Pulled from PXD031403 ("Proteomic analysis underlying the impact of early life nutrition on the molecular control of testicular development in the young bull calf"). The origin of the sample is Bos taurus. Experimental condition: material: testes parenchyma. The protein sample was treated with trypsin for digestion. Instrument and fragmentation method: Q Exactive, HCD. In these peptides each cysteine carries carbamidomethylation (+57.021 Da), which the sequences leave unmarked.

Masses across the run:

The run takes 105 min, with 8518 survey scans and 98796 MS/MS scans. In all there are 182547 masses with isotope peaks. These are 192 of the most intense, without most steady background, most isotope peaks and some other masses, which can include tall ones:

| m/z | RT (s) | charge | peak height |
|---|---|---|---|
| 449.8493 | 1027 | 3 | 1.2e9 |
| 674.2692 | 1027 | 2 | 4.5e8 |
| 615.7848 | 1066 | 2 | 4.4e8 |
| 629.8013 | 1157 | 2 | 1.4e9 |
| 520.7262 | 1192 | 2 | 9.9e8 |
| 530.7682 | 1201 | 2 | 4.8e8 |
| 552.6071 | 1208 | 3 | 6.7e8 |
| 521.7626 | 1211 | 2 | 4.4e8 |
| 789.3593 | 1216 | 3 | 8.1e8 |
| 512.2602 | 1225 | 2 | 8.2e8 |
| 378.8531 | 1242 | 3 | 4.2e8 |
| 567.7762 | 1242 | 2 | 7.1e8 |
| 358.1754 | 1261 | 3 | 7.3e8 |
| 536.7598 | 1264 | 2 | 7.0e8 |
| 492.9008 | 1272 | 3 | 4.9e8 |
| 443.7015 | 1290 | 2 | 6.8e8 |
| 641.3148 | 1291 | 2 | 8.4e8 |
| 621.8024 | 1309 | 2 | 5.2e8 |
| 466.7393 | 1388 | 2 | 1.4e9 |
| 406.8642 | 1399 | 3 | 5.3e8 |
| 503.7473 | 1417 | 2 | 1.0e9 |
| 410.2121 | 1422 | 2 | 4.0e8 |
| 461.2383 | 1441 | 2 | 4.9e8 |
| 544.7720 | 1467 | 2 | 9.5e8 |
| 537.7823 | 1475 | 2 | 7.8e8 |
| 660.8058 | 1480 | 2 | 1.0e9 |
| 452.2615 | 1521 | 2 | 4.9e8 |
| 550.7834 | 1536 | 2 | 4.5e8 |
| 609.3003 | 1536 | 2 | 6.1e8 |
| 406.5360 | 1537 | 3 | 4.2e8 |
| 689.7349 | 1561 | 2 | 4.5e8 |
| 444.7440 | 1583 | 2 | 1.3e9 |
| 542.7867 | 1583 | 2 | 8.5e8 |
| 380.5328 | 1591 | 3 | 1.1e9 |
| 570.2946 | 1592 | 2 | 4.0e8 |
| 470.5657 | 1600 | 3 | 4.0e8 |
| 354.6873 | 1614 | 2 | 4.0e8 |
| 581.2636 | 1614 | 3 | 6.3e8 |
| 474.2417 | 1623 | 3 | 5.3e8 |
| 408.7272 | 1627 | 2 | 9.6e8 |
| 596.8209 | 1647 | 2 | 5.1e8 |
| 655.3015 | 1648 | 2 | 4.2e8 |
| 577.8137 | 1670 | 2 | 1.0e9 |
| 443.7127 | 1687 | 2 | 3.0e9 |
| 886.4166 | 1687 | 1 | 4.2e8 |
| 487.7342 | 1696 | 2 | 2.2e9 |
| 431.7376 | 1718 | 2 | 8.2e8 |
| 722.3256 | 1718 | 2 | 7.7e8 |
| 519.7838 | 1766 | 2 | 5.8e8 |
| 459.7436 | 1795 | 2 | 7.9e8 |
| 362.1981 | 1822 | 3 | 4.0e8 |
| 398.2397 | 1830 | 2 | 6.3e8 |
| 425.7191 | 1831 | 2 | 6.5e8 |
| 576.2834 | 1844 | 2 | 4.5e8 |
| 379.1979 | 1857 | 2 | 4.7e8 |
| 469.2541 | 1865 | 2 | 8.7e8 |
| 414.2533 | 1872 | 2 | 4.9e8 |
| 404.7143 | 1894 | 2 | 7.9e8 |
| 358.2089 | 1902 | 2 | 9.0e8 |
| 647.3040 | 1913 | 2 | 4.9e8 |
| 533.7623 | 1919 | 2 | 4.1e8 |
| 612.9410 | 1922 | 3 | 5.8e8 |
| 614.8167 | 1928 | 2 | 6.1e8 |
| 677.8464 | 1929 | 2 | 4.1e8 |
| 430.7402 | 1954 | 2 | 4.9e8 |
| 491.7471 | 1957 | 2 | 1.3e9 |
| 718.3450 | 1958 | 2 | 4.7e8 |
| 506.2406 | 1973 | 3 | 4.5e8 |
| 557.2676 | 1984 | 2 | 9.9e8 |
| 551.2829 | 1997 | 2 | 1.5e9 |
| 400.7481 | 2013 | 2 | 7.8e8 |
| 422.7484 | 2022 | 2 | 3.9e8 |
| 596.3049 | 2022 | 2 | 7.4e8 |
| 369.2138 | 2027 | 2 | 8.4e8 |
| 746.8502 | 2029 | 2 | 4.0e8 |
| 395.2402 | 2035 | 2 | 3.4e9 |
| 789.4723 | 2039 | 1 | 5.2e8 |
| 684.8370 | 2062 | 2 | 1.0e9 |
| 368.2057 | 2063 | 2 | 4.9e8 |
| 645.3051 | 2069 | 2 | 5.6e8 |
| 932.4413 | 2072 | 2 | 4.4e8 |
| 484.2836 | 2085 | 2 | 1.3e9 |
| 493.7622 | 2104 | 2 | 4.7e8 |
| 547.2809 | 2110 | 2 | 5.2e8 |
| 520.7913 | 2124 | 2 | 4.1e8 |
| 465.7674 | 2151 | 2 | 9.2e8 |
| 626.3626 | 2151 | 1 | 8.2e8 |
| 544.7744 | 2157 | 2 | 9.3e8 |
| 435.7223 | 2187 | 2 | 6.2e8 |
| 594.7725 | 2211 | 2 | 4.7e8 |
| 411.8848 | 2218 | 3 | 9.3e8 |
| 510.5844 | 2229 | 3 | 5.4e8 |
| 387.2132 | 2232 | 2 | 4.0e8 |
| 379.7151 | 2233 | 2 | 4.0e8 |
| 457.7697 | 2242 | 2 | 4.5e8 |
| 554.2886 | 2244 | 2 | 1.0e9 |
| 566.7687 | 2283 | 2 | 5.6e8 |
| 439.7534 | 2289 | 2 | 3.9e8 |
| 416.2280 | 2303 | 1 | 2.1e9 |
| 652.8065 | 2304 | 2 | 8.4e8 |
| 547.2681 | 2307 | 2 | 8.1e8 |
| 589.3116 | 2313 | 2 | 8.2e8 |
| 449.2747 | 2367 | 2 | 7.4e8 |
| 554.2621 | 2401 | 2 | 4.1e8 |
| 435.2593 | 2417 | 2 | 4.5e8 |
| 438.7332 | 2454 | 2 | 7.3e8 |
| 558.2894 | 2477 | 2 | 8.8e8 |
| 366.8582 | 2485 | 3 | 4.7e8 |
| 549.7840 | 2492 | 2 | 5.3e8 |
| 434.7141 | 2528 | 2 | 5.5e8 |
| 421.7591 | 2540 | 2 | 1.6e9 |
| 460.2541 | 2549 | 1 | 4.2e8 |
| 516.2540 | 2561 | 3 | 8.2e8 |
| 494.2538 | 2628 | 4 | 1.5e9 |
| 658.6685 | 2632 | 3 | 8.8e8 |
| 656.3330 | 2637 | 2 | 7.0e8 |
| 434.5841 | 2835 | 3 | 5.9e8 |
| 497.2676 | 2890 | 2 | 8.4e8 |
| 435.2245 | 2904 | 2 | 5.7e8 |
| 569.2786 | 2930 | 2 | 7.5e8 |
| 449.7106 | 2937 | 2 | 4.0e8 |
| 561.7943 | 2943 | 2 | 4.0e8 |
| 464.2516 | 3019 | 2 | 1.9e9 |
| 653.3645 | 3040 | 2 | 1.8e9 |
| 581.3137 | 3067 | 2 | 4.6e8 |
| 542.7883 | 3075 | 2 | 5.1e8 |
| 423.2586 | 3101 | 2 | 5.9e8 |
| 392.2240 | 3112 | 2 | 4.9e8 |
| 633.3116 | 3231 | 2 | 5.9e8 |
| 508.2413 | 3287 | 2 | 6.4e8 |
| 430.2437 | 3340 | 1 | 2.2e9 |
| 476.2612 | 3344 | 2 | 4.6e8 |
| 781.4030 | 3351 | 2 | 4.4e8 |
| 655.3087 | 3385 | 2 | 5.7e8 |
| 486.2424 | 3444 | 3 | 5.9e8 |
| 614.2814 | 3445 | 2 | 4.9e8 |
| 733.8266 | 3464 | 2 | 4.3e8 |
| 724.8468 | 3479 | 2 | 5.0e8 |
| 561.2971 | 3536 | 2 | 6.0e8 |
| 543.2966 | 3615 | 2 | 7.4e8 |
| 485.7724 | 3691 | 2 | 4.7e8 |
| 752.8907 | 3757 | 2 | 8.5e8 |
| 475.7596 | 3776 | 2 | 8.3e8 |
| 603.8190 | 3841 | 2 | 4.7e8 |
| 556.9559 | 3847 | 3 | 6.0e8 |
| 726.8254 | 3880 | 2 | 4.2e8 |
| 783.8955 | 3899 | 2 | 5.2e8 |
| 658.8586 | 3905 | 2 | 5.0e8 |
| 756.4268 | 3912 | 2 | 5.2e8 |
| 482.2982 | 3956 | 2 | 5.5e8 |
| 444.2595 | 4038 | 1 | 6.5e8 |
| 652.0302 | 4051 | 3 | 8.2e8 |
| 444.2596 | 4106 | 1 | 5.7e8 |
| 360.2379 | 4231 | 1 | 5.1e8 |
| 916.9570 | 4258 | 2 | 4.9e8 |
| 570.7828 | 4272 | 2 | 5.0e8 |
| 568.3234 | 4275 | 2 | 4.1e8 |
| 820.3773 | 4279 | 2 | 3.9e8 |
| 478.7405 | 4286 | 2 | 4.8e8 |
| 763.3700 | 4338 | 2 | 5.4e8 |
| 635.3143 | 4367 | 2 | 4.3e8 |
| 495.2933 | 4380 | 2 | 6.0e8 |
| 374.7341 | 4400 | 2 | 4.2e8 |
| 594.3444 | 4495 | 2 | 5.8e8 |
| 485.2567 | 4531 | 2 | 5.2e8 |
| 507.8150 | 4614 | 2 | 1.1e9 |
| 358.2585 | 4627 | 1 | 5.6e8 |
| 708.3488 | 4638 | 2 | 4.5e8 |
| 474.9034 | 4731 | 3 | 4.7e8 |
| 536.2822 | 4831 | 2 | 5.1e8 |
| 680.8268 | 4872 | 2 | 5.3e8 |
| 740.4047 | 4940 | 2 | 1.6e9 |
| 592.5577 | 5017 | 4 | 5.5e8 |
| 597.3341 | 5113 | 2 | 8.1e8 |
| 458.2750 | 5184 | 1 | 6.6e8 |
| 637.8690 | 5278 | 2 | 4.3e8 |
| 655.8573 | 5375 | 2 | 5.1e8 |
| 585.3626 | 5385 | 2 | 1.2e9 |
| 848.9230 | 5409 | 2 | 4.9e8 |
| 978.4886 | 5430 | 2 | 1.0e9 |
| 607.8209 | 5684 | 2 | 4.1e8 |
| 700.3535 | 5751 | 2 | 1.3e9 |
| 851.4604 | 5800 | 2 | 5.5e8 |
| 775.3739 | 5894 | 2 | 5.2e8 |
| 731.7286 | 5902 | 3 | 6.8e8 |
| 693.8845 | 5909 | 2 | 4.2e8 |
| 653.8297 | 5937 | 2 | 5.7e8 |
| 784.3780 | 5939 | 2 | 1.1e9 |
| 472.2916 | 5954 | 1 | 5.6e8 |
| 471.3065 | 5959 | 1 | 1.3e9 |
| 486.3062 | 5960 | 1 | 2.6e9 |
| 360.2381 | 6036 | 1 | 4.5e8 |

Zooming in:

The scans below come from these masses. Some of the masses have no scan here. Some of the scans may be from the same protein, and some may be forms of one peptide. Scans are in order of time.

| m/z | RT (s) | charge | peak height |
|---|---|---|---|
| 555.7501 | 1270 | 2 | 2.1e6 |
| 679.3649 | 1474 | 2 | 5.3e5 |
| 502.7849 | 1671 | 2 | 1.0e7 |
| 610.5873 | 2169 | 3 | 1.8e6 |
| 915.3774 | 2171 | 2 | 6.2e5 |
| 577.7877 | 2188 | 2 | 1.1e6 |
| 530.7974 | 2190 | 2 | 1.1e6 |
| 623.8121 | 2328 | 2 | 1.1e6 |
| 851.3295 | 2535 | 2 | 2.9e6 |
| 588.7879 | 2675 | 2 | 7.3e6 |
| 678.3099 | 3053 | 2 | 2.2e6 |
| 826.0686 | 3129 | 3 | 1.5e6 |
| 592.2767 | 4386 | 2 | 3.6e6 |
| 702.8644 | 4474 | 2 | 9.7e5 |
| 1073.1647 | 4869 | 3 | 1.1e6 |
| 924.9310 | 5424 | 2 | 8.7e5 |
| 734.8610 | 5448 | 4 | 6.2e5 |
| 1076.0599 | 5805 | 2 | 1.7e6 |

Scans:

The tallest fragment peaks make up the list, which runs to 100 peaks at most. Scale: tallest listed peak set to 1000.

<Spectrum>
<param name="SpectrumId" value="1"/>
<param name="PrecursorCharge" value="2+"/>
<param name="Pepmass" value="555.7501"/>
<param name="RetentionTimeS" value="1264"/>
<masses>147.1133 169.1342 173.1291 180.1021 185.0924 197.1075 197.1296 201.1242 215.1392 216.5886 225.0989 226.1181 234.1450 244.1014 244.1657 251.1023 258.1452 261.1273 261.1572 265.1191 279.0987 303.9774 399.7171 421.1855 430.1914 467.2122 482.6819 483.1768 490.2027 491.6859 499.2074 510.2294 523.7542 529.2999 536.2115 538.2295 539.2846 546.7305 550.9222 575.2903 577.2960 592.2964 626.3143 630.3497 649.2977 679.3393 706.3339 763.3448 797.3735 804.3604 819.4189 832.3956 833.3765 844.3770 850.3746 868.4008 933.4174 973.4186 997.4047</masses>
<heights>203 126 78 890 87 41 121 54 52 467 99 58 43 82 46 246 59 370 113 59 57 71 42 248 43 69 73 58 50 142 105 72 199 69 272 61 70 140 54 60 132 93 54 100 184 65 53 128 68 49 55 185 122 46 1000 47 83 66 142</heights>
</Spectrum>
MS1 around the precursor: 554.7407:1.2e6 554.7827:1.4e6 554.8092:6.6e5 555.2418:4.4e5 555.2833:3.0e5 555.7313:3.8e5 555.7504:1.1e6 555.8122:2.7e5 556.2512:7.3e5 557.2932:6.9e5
Peak identities: y1 +K at 147.1133; y2 +N at 261.1572; y3 +C at 421.1855; y4 +D at 536.2115; y5 +L at 649.2977; y6 +N at 763.3448; y7 +S at 850.3746; y8 +M[+15.9949] at 997.4047; y8++ at 499.2074; b2 +LM[+15.9949] at 261.1273; b5 +SNL at 575.2903; y8-CH4SO at 933.4174; y8-CH4SO++ at 467.2122; y8-H2O++ at 490.2027; b2-CH4SO at 197.1296; b6-CH4SO at 626.3143; prec-CH4SO++ at 523.7542; int SNLD at 430.1914
Proposed peptide: LM[+15.9949]SNLDCNK
Confidence: 99%
Runners-up: none
Source protein: Protein S100-A4 (S100A4, P35466)

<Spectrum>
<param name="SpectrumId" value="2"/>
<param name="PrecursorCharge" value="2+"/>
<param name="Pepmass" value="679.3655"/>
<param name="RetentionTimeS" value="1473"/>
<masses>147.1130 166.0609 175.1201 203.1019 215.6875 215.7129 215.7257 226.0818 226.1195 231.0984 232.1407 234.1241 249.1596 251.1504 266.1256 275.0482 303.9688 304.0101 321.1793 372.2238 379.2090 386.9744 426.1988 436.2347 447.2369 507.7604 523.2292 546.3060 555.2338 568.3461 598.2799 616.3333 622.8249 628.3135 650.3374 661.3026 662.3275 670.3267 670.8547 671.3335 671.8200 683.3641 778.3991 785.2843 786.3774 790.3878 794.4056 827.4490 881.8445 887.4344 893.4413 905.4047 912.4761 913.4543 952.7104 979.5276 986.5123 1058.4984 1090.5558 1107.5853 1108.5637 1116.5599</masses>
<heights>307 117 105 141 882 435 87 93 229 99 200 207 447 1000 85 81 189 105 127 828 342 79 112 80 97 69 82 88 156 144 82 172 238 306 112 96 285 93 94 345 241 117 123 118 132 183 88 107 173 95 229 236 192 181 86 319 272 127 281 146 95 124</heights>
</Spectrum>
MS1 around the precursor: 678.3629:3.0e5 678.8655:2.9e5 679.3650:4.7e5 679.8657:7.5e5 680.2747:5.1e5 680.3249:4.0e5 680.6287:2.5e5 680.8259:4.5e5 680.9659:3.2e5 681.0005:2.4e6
Peak identities: y1 +K at 147.1130; y3 +PQ at 372.2238; y5 +PV at 568.3461; y10 at 979.5276; y11 +Q at 1107.5853; y12++ +H at 622.8249; b2 +LH at 251.1504; b3 +Q at 379.2090; b4 +G at 436.2347; b8 at 790.3878; b9 +P at 887.4344; b10 +V at 986.5123; y11-NH3 at 1090.5558; prec-NH3++ at 670.8547
Proposed peptide: LHQGPDAAPVPQK
Confidence: 99%
Runners-up: none
Source protein: Tryptophan--tRNA ligase, mitochondrial (WARS2, Q3T099)

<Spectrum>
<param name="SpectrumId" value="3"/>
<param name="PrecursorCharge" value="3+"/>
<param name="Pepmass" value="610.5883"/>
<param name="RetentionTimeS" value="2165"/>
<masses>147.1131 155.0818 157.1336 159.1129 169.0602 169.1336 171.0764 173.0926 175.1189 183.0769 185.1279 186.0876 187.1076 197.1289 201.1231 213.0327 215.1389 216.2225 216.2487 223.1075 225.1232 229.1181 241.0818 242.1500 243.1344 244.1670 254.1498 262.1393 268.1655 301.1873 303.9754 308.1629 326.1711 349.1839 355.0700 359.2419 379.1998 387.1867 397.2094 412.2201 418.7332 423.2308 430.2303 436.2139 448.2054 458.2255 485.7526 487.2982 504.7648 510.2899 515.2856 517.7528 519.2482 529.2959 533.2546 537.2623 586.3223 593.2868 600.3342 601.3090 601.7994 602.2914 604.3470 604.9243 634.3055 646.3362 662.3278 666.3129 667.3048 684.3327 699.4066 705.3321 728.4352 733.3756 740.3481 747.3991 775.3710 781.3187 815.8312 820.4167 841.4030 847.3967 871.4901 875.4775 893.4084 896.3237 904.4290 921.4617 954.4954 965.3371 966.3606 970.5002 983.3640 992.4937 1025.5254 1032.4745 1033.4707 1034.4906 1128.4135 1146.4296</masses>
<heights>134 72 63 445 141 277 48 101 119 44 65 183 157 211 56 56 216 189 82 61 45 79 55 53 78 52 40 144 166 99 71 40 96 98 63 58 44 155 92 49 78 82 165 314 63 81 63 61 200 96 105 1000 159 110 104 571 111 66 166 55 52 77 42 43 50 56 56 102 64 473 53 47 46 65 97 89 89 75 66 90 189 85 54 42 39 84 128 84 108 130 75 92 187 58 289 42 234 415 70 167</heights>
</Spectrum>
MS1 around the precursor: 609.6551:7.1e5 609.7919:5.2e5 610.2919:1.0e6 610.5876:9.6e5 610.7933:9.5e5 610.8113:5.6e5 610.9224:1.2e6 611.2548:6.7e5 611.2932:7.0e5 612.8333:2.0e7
Peak identities: y1 +R at 175.1189; y4 +SSS at 436.2139; y5 +T at 537.2623; y6 +F at 684.3327; y7 +Y at 847.3967; b3 +KYG at 349.1839; b8 at 896.3237; b9 +S at 983.3640; b10 +Y at 1146.4296; y5-H2O at 519.2482; y6-H2O at 666.3129; y6-NH3 at 667.3048; b9-H2O at 965.3371; b10-H2O at 1128.4135
Proposed peptide: KYGDDSDDSYFTSSSR
Confidence: 90%
Runners-up: none
Source protein: ADP-ribosylation factor GTPase-activating protein 3 (ARFGAP3, Q17R07)

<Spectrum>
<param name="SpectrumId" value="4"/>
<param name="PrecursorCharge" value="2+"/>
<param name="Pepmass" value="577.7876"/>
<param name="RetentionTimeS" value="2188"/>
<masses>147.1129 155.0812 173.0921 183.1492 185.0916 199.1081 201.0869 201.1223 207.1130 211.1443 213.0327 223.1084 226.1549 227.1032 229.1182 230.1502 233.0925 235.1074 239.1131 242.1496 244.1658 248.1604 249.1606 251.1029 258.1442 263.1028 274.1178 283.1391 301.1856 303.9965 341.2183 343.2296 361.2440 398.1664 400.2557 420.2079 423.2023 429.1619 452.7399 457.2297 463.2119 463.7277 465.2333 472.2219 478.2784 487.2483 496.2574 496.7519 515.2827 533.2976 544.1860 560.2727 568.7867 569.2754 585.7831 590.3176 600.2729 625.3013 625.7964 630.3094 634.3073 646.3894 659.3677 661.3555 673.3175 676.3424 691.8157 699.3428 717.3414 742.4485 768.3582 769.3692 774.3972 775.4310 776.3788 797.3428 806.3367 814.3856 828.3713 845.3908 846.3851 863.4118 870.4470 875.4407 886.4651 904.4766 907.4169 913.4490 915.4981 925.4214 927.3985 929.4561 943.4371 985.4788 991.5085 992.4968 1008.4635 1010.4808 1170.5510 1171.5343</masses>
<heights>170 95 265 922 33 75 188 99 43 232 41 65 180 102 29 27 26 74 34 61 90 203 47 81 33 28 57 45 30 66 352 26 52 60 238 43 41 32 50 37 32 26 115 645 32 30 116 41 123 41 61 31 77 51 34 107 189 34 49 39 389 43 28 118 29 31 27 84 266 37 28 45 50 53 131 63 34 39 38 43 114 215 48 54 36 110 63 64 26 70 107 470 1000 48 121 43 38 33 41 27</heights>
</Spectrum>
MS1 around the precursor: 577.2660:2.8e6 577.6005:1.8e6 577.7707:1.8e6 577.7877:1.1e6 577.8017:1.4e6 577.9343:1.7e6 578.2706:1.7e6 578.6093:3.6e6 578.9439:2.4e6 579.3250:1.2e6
Peak identities: no ion series assigned
Proposed peptide: none found
A peptide near this m/z would explain some peaks: AEFDPGQDTYQHPPK (3+), giving y1 at 147.1129; b2 at 201.0869; y2 at 244.1658; y3 at 341.2183; y4 at 478.2784; y7 at 870.4470; y8 at 985.4788; y10 at 1170.5510

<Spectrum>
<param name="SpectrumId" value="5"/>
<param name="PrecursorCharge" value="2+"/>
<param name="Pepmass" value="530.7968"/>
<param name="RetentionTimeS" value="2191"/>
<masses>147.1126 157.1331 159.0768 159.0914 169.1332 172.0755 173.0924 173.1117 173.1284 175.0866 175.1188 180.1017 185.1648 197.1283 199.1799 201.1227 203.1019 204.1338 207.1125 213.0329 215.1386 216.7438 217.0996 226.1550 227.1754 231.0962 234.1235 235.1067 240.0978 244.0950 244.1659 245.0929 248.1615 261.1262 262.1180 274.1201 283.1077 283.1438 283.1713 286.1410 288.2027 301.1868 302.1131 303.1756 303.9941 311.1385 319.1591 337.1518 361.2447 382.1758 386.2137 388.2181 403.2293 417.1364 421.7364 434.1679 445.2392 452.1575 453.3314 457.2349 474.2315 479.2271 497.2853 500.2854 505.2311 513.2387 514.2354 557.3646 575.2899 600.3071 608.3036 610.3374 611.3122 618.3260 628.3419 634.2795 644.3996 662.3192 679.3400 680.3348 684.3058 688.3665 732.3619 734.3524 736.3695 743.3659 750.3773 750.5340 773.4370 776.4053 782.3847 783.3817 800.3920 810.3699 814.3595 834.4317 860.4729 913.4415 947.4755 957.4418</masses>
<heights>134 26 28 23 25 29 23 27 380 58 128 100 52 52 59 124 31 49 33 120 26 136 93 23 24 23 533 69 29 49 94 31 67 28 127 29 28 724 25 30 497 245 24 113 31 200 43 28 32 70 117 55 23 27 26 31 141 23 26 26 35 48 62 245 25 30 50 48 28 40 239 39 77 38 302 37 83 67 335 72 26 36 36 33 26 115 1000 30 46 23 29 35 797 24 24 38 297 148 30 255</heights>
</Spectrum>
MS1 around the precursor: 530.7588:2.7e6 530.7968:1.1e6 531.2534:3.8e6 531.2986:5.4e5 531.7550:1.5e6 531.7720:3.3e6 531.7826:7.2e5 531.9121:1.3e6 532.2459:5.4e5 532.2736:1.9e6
Peak identities: y1 +K at 147.1126; y2 +T at 248.1615; y3 +I at 361.2447; y5 +PV at 557.3646; y6 +S at 644.3996; y7 +E at 773.4370; y8 +S at 860.4729; b2 +SL at 201.1227; y8-H2O++ at 421.7364; a2 at 173.1284
Proposed peptide: SLSESPVITK
Confidence: 90%
Runners-up: none
Source protein: Bromodomain PHD finger transcription factor (BPTF, F1N3U7)
Likely interfering peptide: NFGDQPDIR (2+), giving y1 at 175.1188; b2 at 262.1180; y2 at 288.2027; y3 at 403.2293; b4 at 434.1679; y4 at 500.2854; y5 at 628.3419; y6 at 743.3659; y7 at 800.3920

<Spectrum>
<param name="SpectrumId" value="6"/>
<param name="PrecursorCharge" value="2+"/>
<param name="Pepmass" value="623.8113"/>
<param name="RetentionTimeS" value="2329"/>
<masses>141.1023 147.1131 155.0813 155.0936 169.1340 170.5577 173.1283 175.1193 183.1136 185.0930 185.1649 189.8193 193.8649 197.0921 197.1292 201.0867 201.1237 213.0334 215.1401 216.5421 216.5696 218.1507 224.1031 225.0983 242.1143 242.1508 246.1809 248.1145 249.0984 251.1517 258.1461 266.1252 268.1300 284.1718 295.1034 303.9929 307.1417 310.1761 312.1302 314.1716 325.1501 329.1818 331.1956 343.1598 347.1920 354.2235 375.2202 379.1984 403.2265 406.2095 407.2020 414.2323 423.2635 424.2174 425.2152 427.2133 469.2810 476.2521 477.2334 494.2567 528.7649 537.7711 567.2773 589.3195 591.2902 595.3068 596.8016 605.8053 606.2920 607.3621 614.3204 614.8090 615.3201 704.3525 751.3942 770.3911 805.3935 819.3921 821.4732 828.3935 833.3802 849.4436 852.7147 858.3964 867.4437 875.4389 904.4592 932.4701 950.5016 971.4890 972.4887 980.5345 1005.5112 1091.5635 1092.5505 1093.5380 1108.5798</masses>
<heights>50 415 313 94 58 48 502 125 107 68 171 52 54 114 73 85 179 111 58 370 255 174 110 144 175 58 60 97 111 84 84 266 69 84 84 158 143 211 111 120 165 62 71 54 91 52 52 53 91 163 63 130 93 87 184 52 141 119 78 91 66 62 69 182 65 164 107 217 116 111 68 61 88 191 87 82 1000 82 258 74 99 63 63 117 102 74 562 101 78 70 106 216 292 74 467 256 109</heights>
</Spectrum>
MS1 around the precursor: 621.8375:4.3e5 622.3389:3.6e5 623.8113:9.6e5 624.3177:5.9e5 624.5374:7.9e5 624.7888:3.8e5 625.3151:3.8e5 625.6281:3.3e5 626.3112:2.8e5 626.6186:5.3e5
Peak identities: y1 +K at 147.1131; y2 +A at 218.1507; y3 +E at 347.1920; y5 +LE at 589.3195; y6 +D at 704.3525; y7 +T at 805.3935; y8 +V at 904.4592; y9 +T at 1005.5112; y10 +S at 1092.5505; y11++ +P at 595.3068; b2 +GP at 155.0813; b3 +S at 242.1143; b4 +T at 343.1598; y2-NH3 at 201.1237; y3-H2O at 329.1818; y9-H2O++ at 494.2567; y10-H2O++ at 537.7711; b3-H2O at 224.1031; b4-H2O at 325.1501; b5-H2O at 424.2174; prec-H2O++ at 614.8090
Proposed peptide: GPSTVTDLEEAK
Confidence: 99%
Runners-up: none
Source protein: AP-2 complex subunit alpha-2 (AP2A2, Q0VCK5)

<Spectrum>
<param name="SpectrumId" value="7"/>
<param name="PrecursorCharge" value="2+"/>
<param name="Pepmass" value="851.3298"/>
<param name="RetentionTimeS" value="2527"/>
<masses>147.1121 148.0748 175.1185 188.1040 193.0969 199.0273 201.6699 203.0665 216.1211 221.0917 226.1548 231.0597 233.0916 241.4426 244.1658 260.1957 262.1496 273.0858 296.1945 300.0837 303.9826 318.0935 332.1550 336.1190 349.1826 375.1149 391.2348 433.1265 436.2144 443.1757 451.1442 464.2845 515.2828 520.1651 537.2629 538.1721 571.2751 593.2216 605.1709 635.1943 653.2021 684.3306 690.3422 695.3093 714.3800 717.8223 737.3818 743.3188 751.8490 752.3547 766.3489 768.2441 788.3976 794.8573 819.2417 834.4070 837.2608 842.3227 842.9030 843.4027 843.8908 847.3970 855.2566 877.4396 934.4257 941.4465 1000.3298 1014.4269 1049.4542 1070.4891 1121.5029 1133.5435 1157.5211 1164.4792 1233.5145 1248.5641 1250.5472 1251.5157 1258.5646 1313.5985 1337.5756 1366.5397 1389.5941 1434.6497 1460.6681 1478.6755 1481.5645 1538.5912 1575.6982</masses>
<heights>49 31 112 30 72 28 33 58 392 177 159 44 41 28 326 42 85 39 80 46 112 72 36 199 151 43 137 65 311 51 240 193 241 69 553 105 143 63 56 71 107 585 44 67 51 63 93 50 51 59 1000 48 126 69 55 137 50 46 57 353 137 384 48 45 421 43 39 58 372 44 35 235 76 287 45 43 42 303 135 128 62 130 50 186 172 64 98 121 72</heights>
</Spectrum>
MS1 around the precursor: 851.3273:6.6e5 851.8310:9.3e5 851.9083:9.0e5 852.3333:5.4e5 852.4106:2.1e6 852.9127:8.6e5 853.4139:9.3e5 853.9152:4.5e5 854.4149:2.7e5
Against scan 3, this peptide measures about 128.10 Da lighter. The peaks in common include scan 3's y1, y4, y5, y6 and y7. Moved by the same mass: that scan's b3 to 221.0917 (b2 here), b9 to 855.2566 (b8 here).
Peak identities: y1 +R at 175.1185; y2 +S at 262.1496; y3 +S at 349.1826; y4 +S at 436.2144; y5 +T at 537.2629; y6 +F at 684.3306; y7 +Y at 847.3970; y8 +S at 934.4257; y9 +D at 1049.4542; y10 +D at 1164.4792; y11 +S at 1251.5157; y12 +D at 1366.5397; y13 +D at 1481.5645; y14 +G at 1538.5912; b2 +YG at 221.0917; b3 +D at 336.1190; b4 +D at 451.1442; b5 +S at 538.1721; b6 +D at 653.2021; b8 +DS at 855.2566; y3-NH3 at 332.1550; b5-H2O at 520.1651; b6-H2O at 635.1943; b8-H2O at 837.2608; a2 at 193.0969; prec-H2O++ at 842.3227; int DS at 203.0665; int DD at 231.0597; int DDS-H2O at 300.0837; int DDS at 318.0935; int GDDS at 375.1149
Proposed peptide: YGDDSDDSYFTSSSR
Confidence: 99%
Runners-up: none
Source protein: ADP-ribosylation factor GTPase-activating protein 3 (ARFGAP3, Q17R07)

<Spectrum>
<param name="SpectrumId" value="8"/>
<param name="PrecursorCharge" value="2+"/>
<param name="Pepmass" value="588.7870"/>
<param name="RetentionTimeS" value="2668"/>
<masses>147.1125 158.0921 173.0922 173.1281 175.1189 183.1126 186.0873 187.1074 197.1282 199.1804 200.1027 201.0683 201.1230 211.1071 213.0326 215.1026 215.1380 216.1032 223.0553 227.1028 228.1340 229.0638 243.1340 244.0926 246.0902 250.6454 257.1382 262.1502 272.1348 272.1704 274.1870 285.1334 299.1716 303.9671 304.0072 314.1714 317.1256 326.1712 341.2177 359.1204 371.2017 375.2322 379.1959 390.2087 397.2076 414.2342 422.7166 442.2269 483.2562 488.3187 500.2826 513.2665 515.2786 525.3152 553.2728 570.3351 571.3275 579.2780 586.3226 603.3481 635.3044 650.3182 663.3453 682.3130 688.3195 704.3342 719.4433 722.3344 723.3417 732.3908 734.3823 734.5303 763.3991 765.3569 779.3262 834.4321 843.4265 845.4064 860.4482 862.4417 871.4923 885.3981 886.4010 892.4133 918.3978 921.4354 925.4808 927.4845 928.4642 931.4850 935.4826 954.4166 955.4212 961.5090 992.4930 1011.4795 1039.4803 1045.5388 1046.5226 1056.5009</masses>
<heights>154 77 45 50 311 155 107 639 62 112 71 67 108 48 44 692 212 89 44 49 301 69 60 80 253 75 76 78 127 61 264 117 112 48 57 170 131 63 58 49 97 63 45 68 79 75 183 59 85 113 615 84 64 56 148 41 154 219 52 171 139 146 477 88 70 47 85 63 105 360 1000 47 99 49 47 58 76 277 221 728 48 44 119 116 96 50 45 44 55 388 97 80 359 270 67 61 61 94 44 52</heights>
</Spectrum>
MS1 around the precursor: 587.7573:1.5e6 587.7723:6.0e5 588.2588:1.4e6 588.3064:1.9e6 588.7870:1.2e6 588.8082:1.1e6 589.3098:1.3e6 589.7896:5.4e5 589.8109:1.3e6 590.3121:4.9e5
Peak identities: y1 +R at 175.1189; y2 +S at 262.1502; y3 +L at 375.2322; y4 +L at 488.3187; y5 +D at 603.3481; y6 +E at 732.3908; y7 +Q at 860.4482; y8 +A at 931.4850; y9 +N at 1045.5388; b2 +MN at 246.0902; b3 +A at 317.1256; y1-NH3 at 158.0921; y5-NH3 at 586.3226; y7-NH3 at 843.4265; b2-NH3 at 229.0638
Proposed peptide: MNAQEDLLSR
Confidence: 99%
Runners-up: none
Source protein: ADP-ribosylation factor GTPase-activating protein 3 (ARFGAP3, Q17R07)
Likely interfering peptide: DVVQAYPEVR (2+), giving b2 at 215.1026; y2 at 274.1870; b3 at 314.1714; b4 at 442.2269; y4 at 500.2826; b5 at 513.2665; y5 at 663.3453; y6 at 734.3823; y7 at 862.4417; y8 at 961.5090

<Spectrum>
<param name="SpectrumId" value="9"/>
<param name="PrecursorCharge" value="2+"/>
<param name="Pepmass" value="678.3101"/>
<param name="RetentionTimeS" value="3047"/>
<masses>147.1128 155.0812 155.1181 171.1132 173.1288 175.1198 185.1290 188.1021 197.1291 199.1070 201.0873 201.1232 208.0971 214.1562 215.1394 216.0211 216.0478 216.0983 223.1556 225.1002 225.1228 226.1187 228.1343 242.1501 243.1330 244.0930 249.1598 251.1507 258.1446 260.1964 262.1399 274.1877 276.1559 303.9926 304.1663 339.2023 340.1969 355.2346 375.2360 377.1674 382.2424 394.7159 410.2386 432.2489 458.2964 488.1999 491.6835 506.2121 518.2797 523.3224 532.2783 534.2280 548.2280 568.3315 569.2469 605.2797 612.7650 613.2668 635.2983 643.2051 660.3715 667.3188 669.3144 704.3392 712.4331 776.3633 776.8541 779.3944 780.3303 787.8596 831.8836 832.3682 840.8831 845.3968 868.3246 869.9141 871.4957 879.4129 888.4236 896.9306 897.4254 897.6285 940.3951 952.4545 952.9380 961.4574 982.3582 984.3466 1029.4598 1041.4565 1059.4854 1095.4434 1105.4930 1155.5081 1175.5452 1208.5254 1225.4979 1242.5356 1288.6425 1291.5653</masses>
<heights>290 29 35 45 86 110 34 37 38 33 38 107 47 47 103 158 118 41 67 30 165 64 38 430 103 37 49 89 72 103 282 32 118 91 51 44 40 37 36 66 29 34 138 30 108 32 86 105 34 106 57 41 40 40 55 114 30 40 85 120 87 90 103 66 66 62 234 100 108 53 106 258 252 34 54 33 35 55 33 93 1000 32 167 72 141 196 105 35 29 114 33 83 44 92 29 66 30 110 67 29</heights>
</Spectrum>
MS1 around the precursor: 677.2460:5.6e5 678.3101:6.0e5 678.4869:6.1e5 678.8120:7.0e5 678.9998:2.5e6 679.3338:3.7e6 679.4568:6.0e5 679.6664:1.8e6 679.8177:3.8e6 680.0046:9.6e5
Peak identities: y1 +K at 147.1128; y2 +E at 276.1559; y4 +EI at 518.2797; y7 +CFN[+0.9840] at 940.3951; y8 +T at 1041.4565; y9 +N at 1155.5081; y10 +S at 1242.5356; b2 +LS at 201.1232; y2-H2O at 258.1446; y9-H2O++ at 569.2469; y10-NH3 at 1225.4979; y10-H2O++ at 612.7650; a2 at 173.1288; prec-H2O++ at 669.3144; y10-H2O++ iso1 at 613.2668
Proposed peptide: LSNTCFN[+0.9840]EIEK
Confidence: 90%
Runners-up: none
Source protein: ADP-ribosylation factor GTPase-activating protein 3 (ARFGAP3, Q17R07)

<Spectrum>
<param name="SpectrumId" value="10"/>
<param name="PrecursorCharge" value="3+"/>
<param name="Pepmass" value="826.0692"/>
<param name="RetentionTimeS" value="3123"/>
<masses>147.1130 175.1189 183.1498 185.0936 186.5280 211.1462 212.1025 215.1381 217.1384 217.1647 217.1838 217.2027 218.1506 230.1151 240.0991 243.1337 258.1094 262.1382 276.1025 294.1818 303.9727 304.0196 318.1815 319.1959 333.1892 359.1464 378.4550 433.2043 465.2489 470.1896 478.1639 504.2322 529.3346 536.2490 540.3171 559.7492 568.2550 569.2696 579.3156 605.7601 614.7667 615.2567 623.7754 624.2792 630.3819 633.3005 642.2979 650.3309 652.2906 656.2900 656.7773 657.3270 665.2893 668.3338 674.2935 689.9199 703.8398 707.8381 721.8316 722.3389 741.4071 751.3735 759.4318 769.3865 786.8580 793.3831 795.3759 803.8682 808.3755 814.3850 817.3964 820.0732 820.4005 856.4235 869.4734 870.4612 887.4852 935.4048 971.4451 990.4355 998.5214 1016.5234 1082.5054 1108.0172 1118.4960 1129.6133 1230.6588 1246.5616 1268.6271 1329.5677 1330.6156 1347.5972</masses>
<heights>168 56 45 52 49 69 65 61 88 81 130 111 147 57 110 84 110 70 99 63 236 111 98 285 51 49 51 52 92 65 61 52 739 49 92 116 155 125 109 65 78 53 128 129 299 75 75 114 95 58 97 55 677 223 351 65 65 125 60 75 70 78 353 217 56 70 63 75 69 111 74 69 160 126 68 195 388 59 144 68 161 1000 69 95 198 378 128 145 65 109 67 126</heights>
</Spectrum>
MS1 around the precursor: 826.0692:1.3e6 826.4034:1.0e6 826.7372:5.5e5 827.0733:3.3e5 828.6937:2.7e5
Peak identities: y1 +K at 147.1130; y2 +A at 218.1506; y3 +T at 319.1959; y5 +PI at 529.3346; y6 +T at 630.3819; y7 +E at 759.4318; y8 +Q at 887.4852; y9 +E at 1016.5234; y10 +I at 1129.6133; y11 +T at 1230.6588; b6 at 569.2696; b7 +V at 668.3338; b8 +T at 769.3865; b9 +S at 856.4235; b10 +D at 971.4451; b11 +M[+15.9949] at 1118.4960; b11++ at 559.7492; b12 +Q at 1246.5616; b12++ at 623.7754; b13 +T at 1347.5972; b13++ at 674.2935; y7-H2O at 741.4071; y8-H2O at 869.4734; y8-NH3 at 870.4612; y9-H2O at 998.5214; b7-H2O at 650.3309; b8-H2O at 751.3735; b12-H2O++ at 614.7667; b12-NH3++ at 615.2567; b13-H2O at 1329.5677; b13-H2O++ at 665.2893; b14-H2O++ at 721.8316; b14-NH3++ at 722.3389; b15-NH3++ at 786.8580; prec-H2O+++ at 820.0732; prec-NH3+++ at 820.4005; int PI-CO at 183.1498; int PI at 211.1462; int QT-H2O at 212.1025; int TI at 215.1381; int QT at 230.1151; int EQ-H2O at 240.0991; int IE at 243.1337; int EQ at 258.1094; int M[+15.9949]Q at 276.1025; int SDM[+15.9949]Q at 478.1639; b12++ iso1 at 624.2792
Proposed peptide: SGISHSVTSDM[+15.9949]QTIEQETPITAK
Confidence: 99%
Runners-up: none
Source protein: ADP-ribosylation factor GTPase-activating protein 3 (ARFGAP3, Q17R07)

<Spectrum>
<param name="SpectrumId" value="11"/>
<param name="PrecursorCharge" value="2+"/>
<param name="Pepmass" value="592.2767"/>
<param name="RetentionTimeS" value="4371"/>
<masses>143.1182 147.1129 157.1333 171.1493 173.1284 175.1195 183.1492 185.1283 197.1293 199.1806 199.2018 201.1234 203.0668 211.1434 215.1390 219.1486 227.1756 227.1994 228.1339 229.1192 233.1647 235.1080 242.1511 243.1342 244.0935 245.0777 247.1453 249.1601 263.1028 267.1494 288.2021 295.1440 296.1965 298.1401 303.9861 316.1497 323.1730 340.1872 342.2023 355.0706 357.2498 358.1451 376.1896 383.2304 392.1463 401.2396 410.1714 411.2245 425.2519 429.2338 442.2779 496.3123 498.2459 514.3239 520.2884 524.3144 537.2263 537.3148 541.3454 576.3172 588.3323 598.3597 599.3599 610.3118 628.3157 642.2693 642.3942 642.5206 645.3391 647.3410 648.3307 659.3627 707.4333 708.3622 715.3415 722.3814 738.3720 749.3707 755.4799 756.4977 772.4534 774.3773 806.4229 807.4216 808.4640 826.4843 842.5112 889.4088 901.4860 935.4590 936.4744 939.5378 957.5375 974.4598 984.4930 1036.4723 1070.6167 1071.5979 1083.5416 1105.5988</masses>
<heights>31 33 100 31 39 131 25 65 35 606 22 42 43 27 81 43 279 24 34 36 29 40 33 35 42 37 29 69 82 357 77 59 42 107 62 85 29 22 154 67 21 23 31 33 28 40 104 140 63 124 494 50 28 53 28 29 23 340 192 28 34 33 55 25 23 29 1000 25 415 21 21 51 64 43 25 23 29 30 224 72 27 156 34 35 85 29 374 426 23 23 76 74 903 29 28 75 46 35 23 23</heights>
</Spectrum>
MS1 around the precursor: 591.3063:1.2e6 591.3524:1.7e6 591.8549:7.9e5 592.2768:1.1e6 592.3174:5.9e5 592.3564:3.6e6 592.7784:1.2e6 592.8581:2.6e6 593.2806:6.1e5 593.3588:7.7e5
Peak identities: y1 +R at 175.1195; y2 +L at 288.2021; y5 +PME at 645.3391; y5++ at 323.1730; y6 +E at 774.3773; y7 +D at 889.4088; y8 +F at 1036.4723; b2 +FF at 295.1440; b3 +D at 410.1714; y5-NH3 at 628.3157; a2 at 267.1494
Proposed peptide: FFDEPMELR
Confidence: 99%
Runners-up: none
Source protein: ADP-ribosylation factor GTPase-activating protein 3 (ARFGAP3, Q17R07)
Likely interfering peptide: FDLTGIPPAPR (2+), giving b2 at 263.1028; b3 at 376.1896; y5 at 537.3148; b6 at 647.3410; y8 at 808.4640

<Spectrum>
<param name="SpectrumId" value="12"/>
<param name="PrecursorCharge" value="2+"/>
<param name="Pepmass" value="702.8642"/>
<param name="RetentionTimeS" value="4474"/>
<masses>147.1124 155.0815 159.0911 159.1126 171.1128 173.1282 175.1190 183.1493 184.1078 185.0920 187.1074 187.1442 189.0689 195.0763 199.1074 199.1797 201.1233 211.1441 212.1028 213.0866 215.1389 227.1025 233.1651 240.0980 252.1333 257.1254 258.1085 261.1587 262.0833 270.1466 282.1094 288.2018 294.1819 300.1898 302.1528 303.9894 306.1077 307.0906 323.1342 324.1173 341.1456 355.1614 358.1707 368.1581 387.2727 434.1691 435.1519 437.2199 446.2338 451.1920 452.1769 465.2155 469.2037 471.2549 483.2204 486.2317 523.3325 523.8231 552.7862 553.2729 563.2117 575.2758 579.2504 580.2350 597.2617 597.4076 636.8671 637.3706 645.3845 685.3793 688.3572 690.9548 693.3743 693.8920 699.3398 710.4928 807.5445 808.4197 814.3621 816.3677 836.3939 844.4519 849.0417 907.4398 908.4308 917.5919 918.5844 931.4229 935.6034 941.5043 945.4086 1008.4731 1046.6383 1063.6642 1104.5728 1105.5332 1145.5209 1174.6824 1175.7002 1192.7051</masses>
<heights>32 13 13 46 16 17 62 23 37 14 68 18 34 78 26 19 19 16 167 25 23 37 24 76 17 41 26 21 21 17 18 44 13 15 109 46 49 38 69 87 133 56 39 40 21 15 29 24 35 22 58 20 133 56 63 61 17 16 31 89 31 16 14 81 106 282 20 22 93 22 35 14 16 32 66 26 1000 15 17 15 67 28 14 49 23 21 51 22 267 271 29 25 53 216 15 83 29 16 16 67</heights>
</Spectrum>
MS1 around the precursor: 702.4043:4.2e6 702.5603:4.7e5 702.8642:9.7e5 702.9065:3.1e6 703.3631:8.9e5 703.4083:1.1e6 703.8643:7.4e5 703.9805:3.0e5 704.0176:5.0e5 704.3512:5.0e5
Peak identities: y1 +K at 147.1124; y2 +F at 294.1819; y7 at 836.3939; y8 +A at 907.4398; y9 +T at 1008.4731; y10 +P at 1105.5332; y10++ at 553.2729; b2 +SV at 187.1074; b3 +L at 300.1898; a2 at 159.1126
Proposed peptide: SVLPTAPDMAQFK
Confidence: 70%
Runners-up: none
Source protein: ADP-ribosylation factor GTPase-activating protein 3 (ARFGAP3, Q17R07), if the peptide is right

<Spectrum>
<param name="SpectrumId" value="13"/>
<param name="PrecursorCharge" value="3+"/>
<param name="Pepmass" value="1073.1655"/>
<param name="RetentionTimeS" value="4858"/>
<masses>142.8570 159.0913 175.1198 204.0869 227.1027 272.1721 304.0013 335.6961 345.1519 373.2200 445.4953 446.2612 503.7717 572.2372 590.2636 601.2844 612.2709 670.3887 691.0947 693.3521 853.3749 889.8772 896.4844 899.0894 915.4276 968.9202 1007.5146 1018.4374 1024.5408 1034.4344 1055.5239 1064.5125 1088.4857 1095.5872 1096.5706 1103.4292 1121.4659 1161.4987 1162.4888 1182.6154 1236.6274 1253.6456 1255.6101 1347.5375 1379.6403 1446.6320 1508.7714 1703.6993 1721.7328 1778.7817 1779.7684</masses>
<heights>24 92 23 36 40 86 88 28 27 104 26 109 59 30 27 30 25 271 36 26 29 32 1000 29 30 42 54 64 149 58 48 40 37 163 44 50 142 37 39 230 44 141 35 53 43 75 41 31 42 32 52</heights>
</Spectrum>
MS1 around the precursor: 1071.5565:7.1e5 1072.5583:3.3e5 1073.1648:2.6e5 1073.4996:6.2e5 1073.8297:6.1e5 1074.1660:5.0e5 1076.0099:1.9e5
Peak identities: y1 +R at 175.1198; y2 +P at 272.1721; y3 +T at 373.2200; y6 +PSL at 670.3887; y6++ at 335.6961; y8 +PE at 896.4844; y9 +Q at 1024.5408; y10 +A at 1095.5872; y11 +S at 1182.6154; y12 +A at 1253.6456; b9 at 1034.4344; b10 +S at 1121.4659; b12 +PE at 1347.5375; b13 +V at 1446.6320; b16 +SST at 1721.7328; b17 +G at 1778.7817; b17++ at 889.8772; b19++ +WA at 1018.4374; b22++ +SAQ at 1161.4987; y9-NH3 at 1007.5146; y9-H2O++ at 503.7717; y12-NH3 at 1236.6274; b10-H2O at 1103.4292; b16-H2O at 1703.6993; b21-H2O++ at 1088.4857; int PE at 227.1027; int PEVSST at 601.2844; immonium W at 159.0913
Proposed peptide: EEDFFASHASPEVSSTGWASAQPEPSLTPR
Confidence: 99%
Runners-up: none
Source protein: ADP-ribosylation factor GTPase-activating protein 3 (ARFGAP3, Q17R07)

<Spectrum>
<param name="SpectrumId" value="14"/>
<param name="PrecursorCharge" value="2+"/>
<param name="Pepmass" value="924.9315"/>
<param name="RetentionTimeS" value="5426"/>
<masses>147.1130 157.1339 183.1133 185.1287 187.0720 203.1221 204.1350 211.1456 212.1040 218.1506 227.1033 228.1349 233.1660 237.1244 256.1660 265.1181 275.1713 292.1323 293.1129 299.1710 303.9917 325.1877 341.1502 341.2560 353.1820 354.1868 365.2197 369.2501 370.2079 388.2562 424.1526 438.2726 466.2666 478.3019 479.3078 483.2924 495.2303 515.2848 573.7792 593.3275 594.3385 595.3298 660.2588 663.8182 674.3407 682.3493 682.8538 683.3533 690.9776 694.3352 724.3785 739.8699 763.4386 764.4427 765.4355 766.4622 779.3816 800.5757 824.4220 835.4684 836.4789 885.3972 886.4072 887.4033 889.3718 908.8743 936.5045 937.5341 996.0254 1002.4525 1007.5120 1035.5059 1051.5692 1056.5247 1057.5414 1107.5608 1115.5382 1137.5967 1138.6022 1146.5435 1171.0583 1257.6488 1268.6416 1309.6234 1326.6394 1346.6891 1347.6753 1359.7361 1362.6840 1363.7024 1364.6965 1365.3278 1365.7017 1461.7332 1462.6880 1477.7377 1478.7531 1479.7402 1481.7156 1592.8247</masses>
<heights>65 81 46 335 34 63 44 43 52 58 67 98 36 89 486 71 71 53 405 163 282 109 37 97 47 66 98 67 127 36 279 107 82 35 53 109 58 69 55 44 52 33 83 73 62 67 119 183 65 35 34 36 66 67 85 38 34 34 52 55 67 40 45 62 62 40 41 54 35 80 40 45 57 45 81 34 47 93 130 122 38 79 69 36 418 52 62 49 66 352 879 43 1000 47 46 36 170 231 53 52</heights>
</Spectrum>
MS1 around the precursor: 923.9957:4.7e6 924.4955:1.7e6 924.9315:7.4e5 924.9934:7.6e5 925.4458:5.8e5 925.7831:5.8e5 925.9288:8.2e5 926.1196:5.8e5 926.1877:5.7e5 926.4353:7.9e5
Peak identities: y2 +CI at 292.1323; y5 +HCA at 660.2588; y7 +TQ at 889.3718; y8 +L at 1002.4525; y9 +L at 1115.5382; b2 +YE at 293.1129; b3 +M at 424.1526; b11 at 1326.6394; b11++ at 663.8182; b11-NH3 at 1309.6234; a2 at 265.1181
Proposed peptide: YEMVPNLLTQHCACI
Confidence: 90%
Runners-up: none
Source protein: Inhibin alpha chain (INHA, P07994)

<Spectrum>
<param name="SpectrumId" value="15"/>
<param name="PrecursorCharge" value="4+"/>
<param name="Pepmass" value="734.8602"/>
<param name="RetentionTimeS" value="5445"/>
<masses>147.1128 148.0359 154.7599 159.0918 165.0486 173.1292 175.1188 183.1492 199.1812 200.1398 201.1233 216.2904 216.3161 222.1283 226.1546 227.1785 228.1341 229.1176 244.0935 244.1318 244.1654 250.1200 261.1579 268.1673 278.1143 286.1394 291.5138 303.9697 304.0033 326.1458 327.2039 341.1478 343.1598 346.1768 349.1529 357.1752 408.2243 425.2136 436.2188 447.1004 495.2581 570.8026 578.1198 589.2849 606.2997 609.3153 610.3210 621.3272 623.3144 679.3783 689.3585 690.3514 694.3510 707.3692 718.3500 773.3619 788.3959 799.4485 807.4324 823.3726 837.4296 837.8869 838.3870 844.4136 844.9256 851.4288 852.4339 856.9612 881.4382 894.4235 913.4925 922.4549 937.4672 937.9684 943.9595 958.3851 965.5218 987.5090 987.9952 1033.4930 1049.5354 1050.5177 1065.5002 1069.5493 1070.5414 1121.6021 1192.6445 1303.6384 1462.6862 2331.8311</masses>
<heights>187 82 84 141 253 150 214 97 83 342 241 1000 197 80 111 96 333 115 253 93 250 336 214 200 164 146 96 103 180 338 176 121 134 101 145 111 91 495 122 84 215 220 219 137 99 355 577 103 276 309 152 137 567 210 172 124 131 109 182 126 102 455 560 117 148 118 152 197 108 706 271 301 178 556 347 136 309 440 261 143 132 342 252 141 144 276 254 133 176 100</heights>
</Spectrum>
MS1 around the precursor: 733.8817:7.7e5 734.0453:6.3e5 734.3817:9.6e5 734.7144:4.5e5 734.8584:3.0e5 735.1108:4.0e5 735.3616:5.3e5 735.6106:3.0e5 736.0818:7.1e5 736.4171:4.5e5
Peak identities: y1 +K at 147.1128; y2 +N at 261.1579; y3 +F at 408.2243; y4 +S at 495.2581; y5 +Q at 623.3144; y6 +A at 694.3510; y7 +L at 807.4324; y8 +D at 922.4549; y9 +Q at 1050.5177; b3 +STH at 326.1458; b4 +V at 425.2136; b6 +PV at 621.3272; b14++ at 773.3619; b15++ +E at 837.8869; b16++ +L at 894.4235; b17++ +V at 943.9595; b19++ +QD at 1065.5002; y2-NH3 at 244.1318; y5-NH3 at 606.2997; y9-NH3 at 1033.4930; int VGE at 286.1394; int DQV at 343.1598; int SFN at 349.1529; int QDL at 357.1752; b15++ iso1 at 838.3870
Proposed peptide: STHVPVGEDQVQHMELVQDLAQSFNK
Confidence: 99%
Runners-up: none
Source protein: Tryptophan--tRNA ligase, mitochondrial (WARS2, Q3T099)

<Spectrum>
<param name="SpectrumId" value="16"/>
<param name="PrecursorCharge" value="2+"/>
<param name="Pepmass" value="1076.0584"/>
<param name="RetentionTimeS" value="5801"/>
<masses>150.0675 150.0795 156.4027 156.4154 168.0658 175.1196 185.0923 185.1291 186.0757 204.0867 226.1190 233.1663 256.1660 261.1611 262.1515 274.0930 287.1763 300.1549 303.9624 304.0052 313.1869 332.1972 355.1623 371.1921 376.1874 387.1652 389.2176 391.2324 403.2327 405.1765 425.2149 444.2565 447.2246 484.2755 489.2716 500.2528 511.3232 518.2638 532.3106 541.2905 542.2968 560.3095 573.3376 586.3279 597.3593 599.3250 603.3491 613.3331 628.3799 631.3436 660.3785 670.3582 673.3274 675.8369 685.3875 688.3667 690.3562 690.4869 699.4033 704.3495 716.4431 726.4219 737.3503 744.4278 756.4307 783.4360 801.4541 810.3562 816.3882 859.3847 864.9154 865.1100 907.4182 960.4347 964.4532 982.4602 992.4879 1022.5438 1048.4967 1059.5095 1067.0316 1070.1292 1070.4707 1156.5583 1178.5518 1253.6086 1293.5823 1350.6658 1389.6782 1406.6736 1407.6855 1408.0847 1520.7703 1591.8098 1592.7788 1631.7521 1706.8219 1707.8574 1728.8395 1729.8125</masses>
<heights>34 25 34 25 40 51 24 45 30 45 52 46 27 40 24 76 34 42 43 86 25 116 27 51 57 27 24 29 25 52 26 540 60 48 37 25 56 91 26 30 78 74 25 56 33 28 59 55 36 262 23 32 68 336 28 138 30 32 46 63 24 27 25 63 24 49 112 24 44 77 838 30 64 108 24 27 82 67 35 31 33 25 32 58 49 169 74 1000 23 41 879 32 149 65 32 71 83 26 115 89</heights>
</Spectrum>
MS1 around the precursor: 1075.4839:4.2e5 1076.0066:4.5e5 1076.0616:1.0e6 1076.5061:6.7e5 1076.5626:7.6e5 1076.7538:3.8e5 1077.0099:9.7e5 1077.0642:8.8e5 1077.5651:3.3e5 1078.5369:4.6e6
Peak identities: y1 +R at 175.1196; y4 +P[+15.9949]GV at 444.2565; y7 +GGD at 673.3274; y9 +GE at 859.3847; y10 +T at 960.4347; y11 +V at 1059.5095; y12 +P at 1156.5583; y13 +P at 1253.6086; y14 +P at 1350.6658; y14++ at 675.8369; y15 +G at 1407.6855; y15++ at 704.3495; y16 +L at 1520.7703; y17 +A at 1591.8098; y18 +D at 1706.8219; b2 +AL at 185.1291; b3 +F at 332.1972; b5 +LD at 560.3095; b6 +A at 631.3436; b7 +L at 744.4278; b8 +G at 801.4541; b18 at 1707.8574; y15-H2O at 1389.6782; b5-H2O at 542.2968; b6-H2O at 613.3331; b7-H2O at 726.4219; b8-H2O at 783.4360; a5 at 532.3106; a6 at 603.3491; int LF-CO at 233.1663; int LF at 261.1611; int LDA at 300.1549; int FLD at 376.1874; int PPPV at 391.2324; int FLDA at 447.2246; int LFLD at 489.2716
Proposed peptide: ALFLDALGPPPVTGEGGDP[+15.9949]GVR
Confidence: 70%
Runners-up: none
Source protein: Inhibin alpha chain (INHA, P07994), if the peptide is right

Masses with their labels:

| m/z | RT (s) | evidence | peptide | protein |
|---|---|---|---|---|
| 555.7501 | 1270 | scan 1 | LM[+15.9949]SNLDCNK | S100A4 |
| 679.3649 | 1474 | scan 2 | LHQGPDAAPVPQK | WARS2 |
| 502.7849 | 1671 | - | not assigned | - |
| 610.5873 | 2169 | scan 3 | KYGDDSDDSYFTSSSR | ARFGAP3 |
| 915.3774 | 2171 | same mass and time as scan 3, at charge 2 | KYGDDSDDSYFTSSSR | ARFGAP3 |
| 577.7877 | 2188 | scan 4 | not assigned | - |
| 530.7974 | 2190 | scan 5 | SLSESPVITK | BPTF |
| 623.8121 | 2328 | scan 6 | GPSTVTDLEEAK | AP2A2 |
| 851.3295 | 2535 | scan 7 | YGDDSDDSYFTSSSR | ARFGAP3 |
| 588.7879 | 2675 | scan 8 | MNAQEDLLSR | ARFGAP3 |
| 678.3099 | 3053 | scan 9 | LSNTCFN[+0.9840]EIEK | ARFGAP3 |
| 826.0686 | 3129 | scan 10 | SGISHSVTSDM[+15.9949]QTIEQETPITAK | ARFGAP3 |
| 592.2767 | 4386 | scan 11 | FFDEPMELR | ARFGAP3 |
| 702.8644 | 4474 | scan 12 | SVLPTAPDMAQFK (uncertain) | ARFGAP3, if the peptide is right |
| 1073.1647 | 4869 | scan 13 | EEDFFASHASPEVSSTGWASAQPEPSLTPR | ARFGAP3 |
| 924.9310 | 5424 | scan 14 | YEMVPNLLTQHCACI | INHA |
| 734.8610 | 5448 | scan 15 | STHVPVGEDQVQHMELVQDLAQSFNK | WARS2 |
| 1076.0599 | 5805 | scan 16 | ALFLDALGPPPVTGEGGDP[+15.9949]GVR (uncertain) | INHA, if the peptide is right |

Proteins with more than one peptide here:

- Scans 2 and 15: 2 peptides of Tryptophan--tRNA ligase, mitochondrial (WARS2, Q3T099). These scans cover residues 19-31 and 173-198 of its 360 residues.
- Scans 3, 7, 8, 9, 10, 11 and 13: 7 peptides of ADP-ribosylation factor GTPase-activating protein 3 (ARFGAP3, Q17R07). These scans cover residues 148-177, 237-247, 255-264, 315-337 and 341-365 of its 517 residues. Scan 12 may belong here too.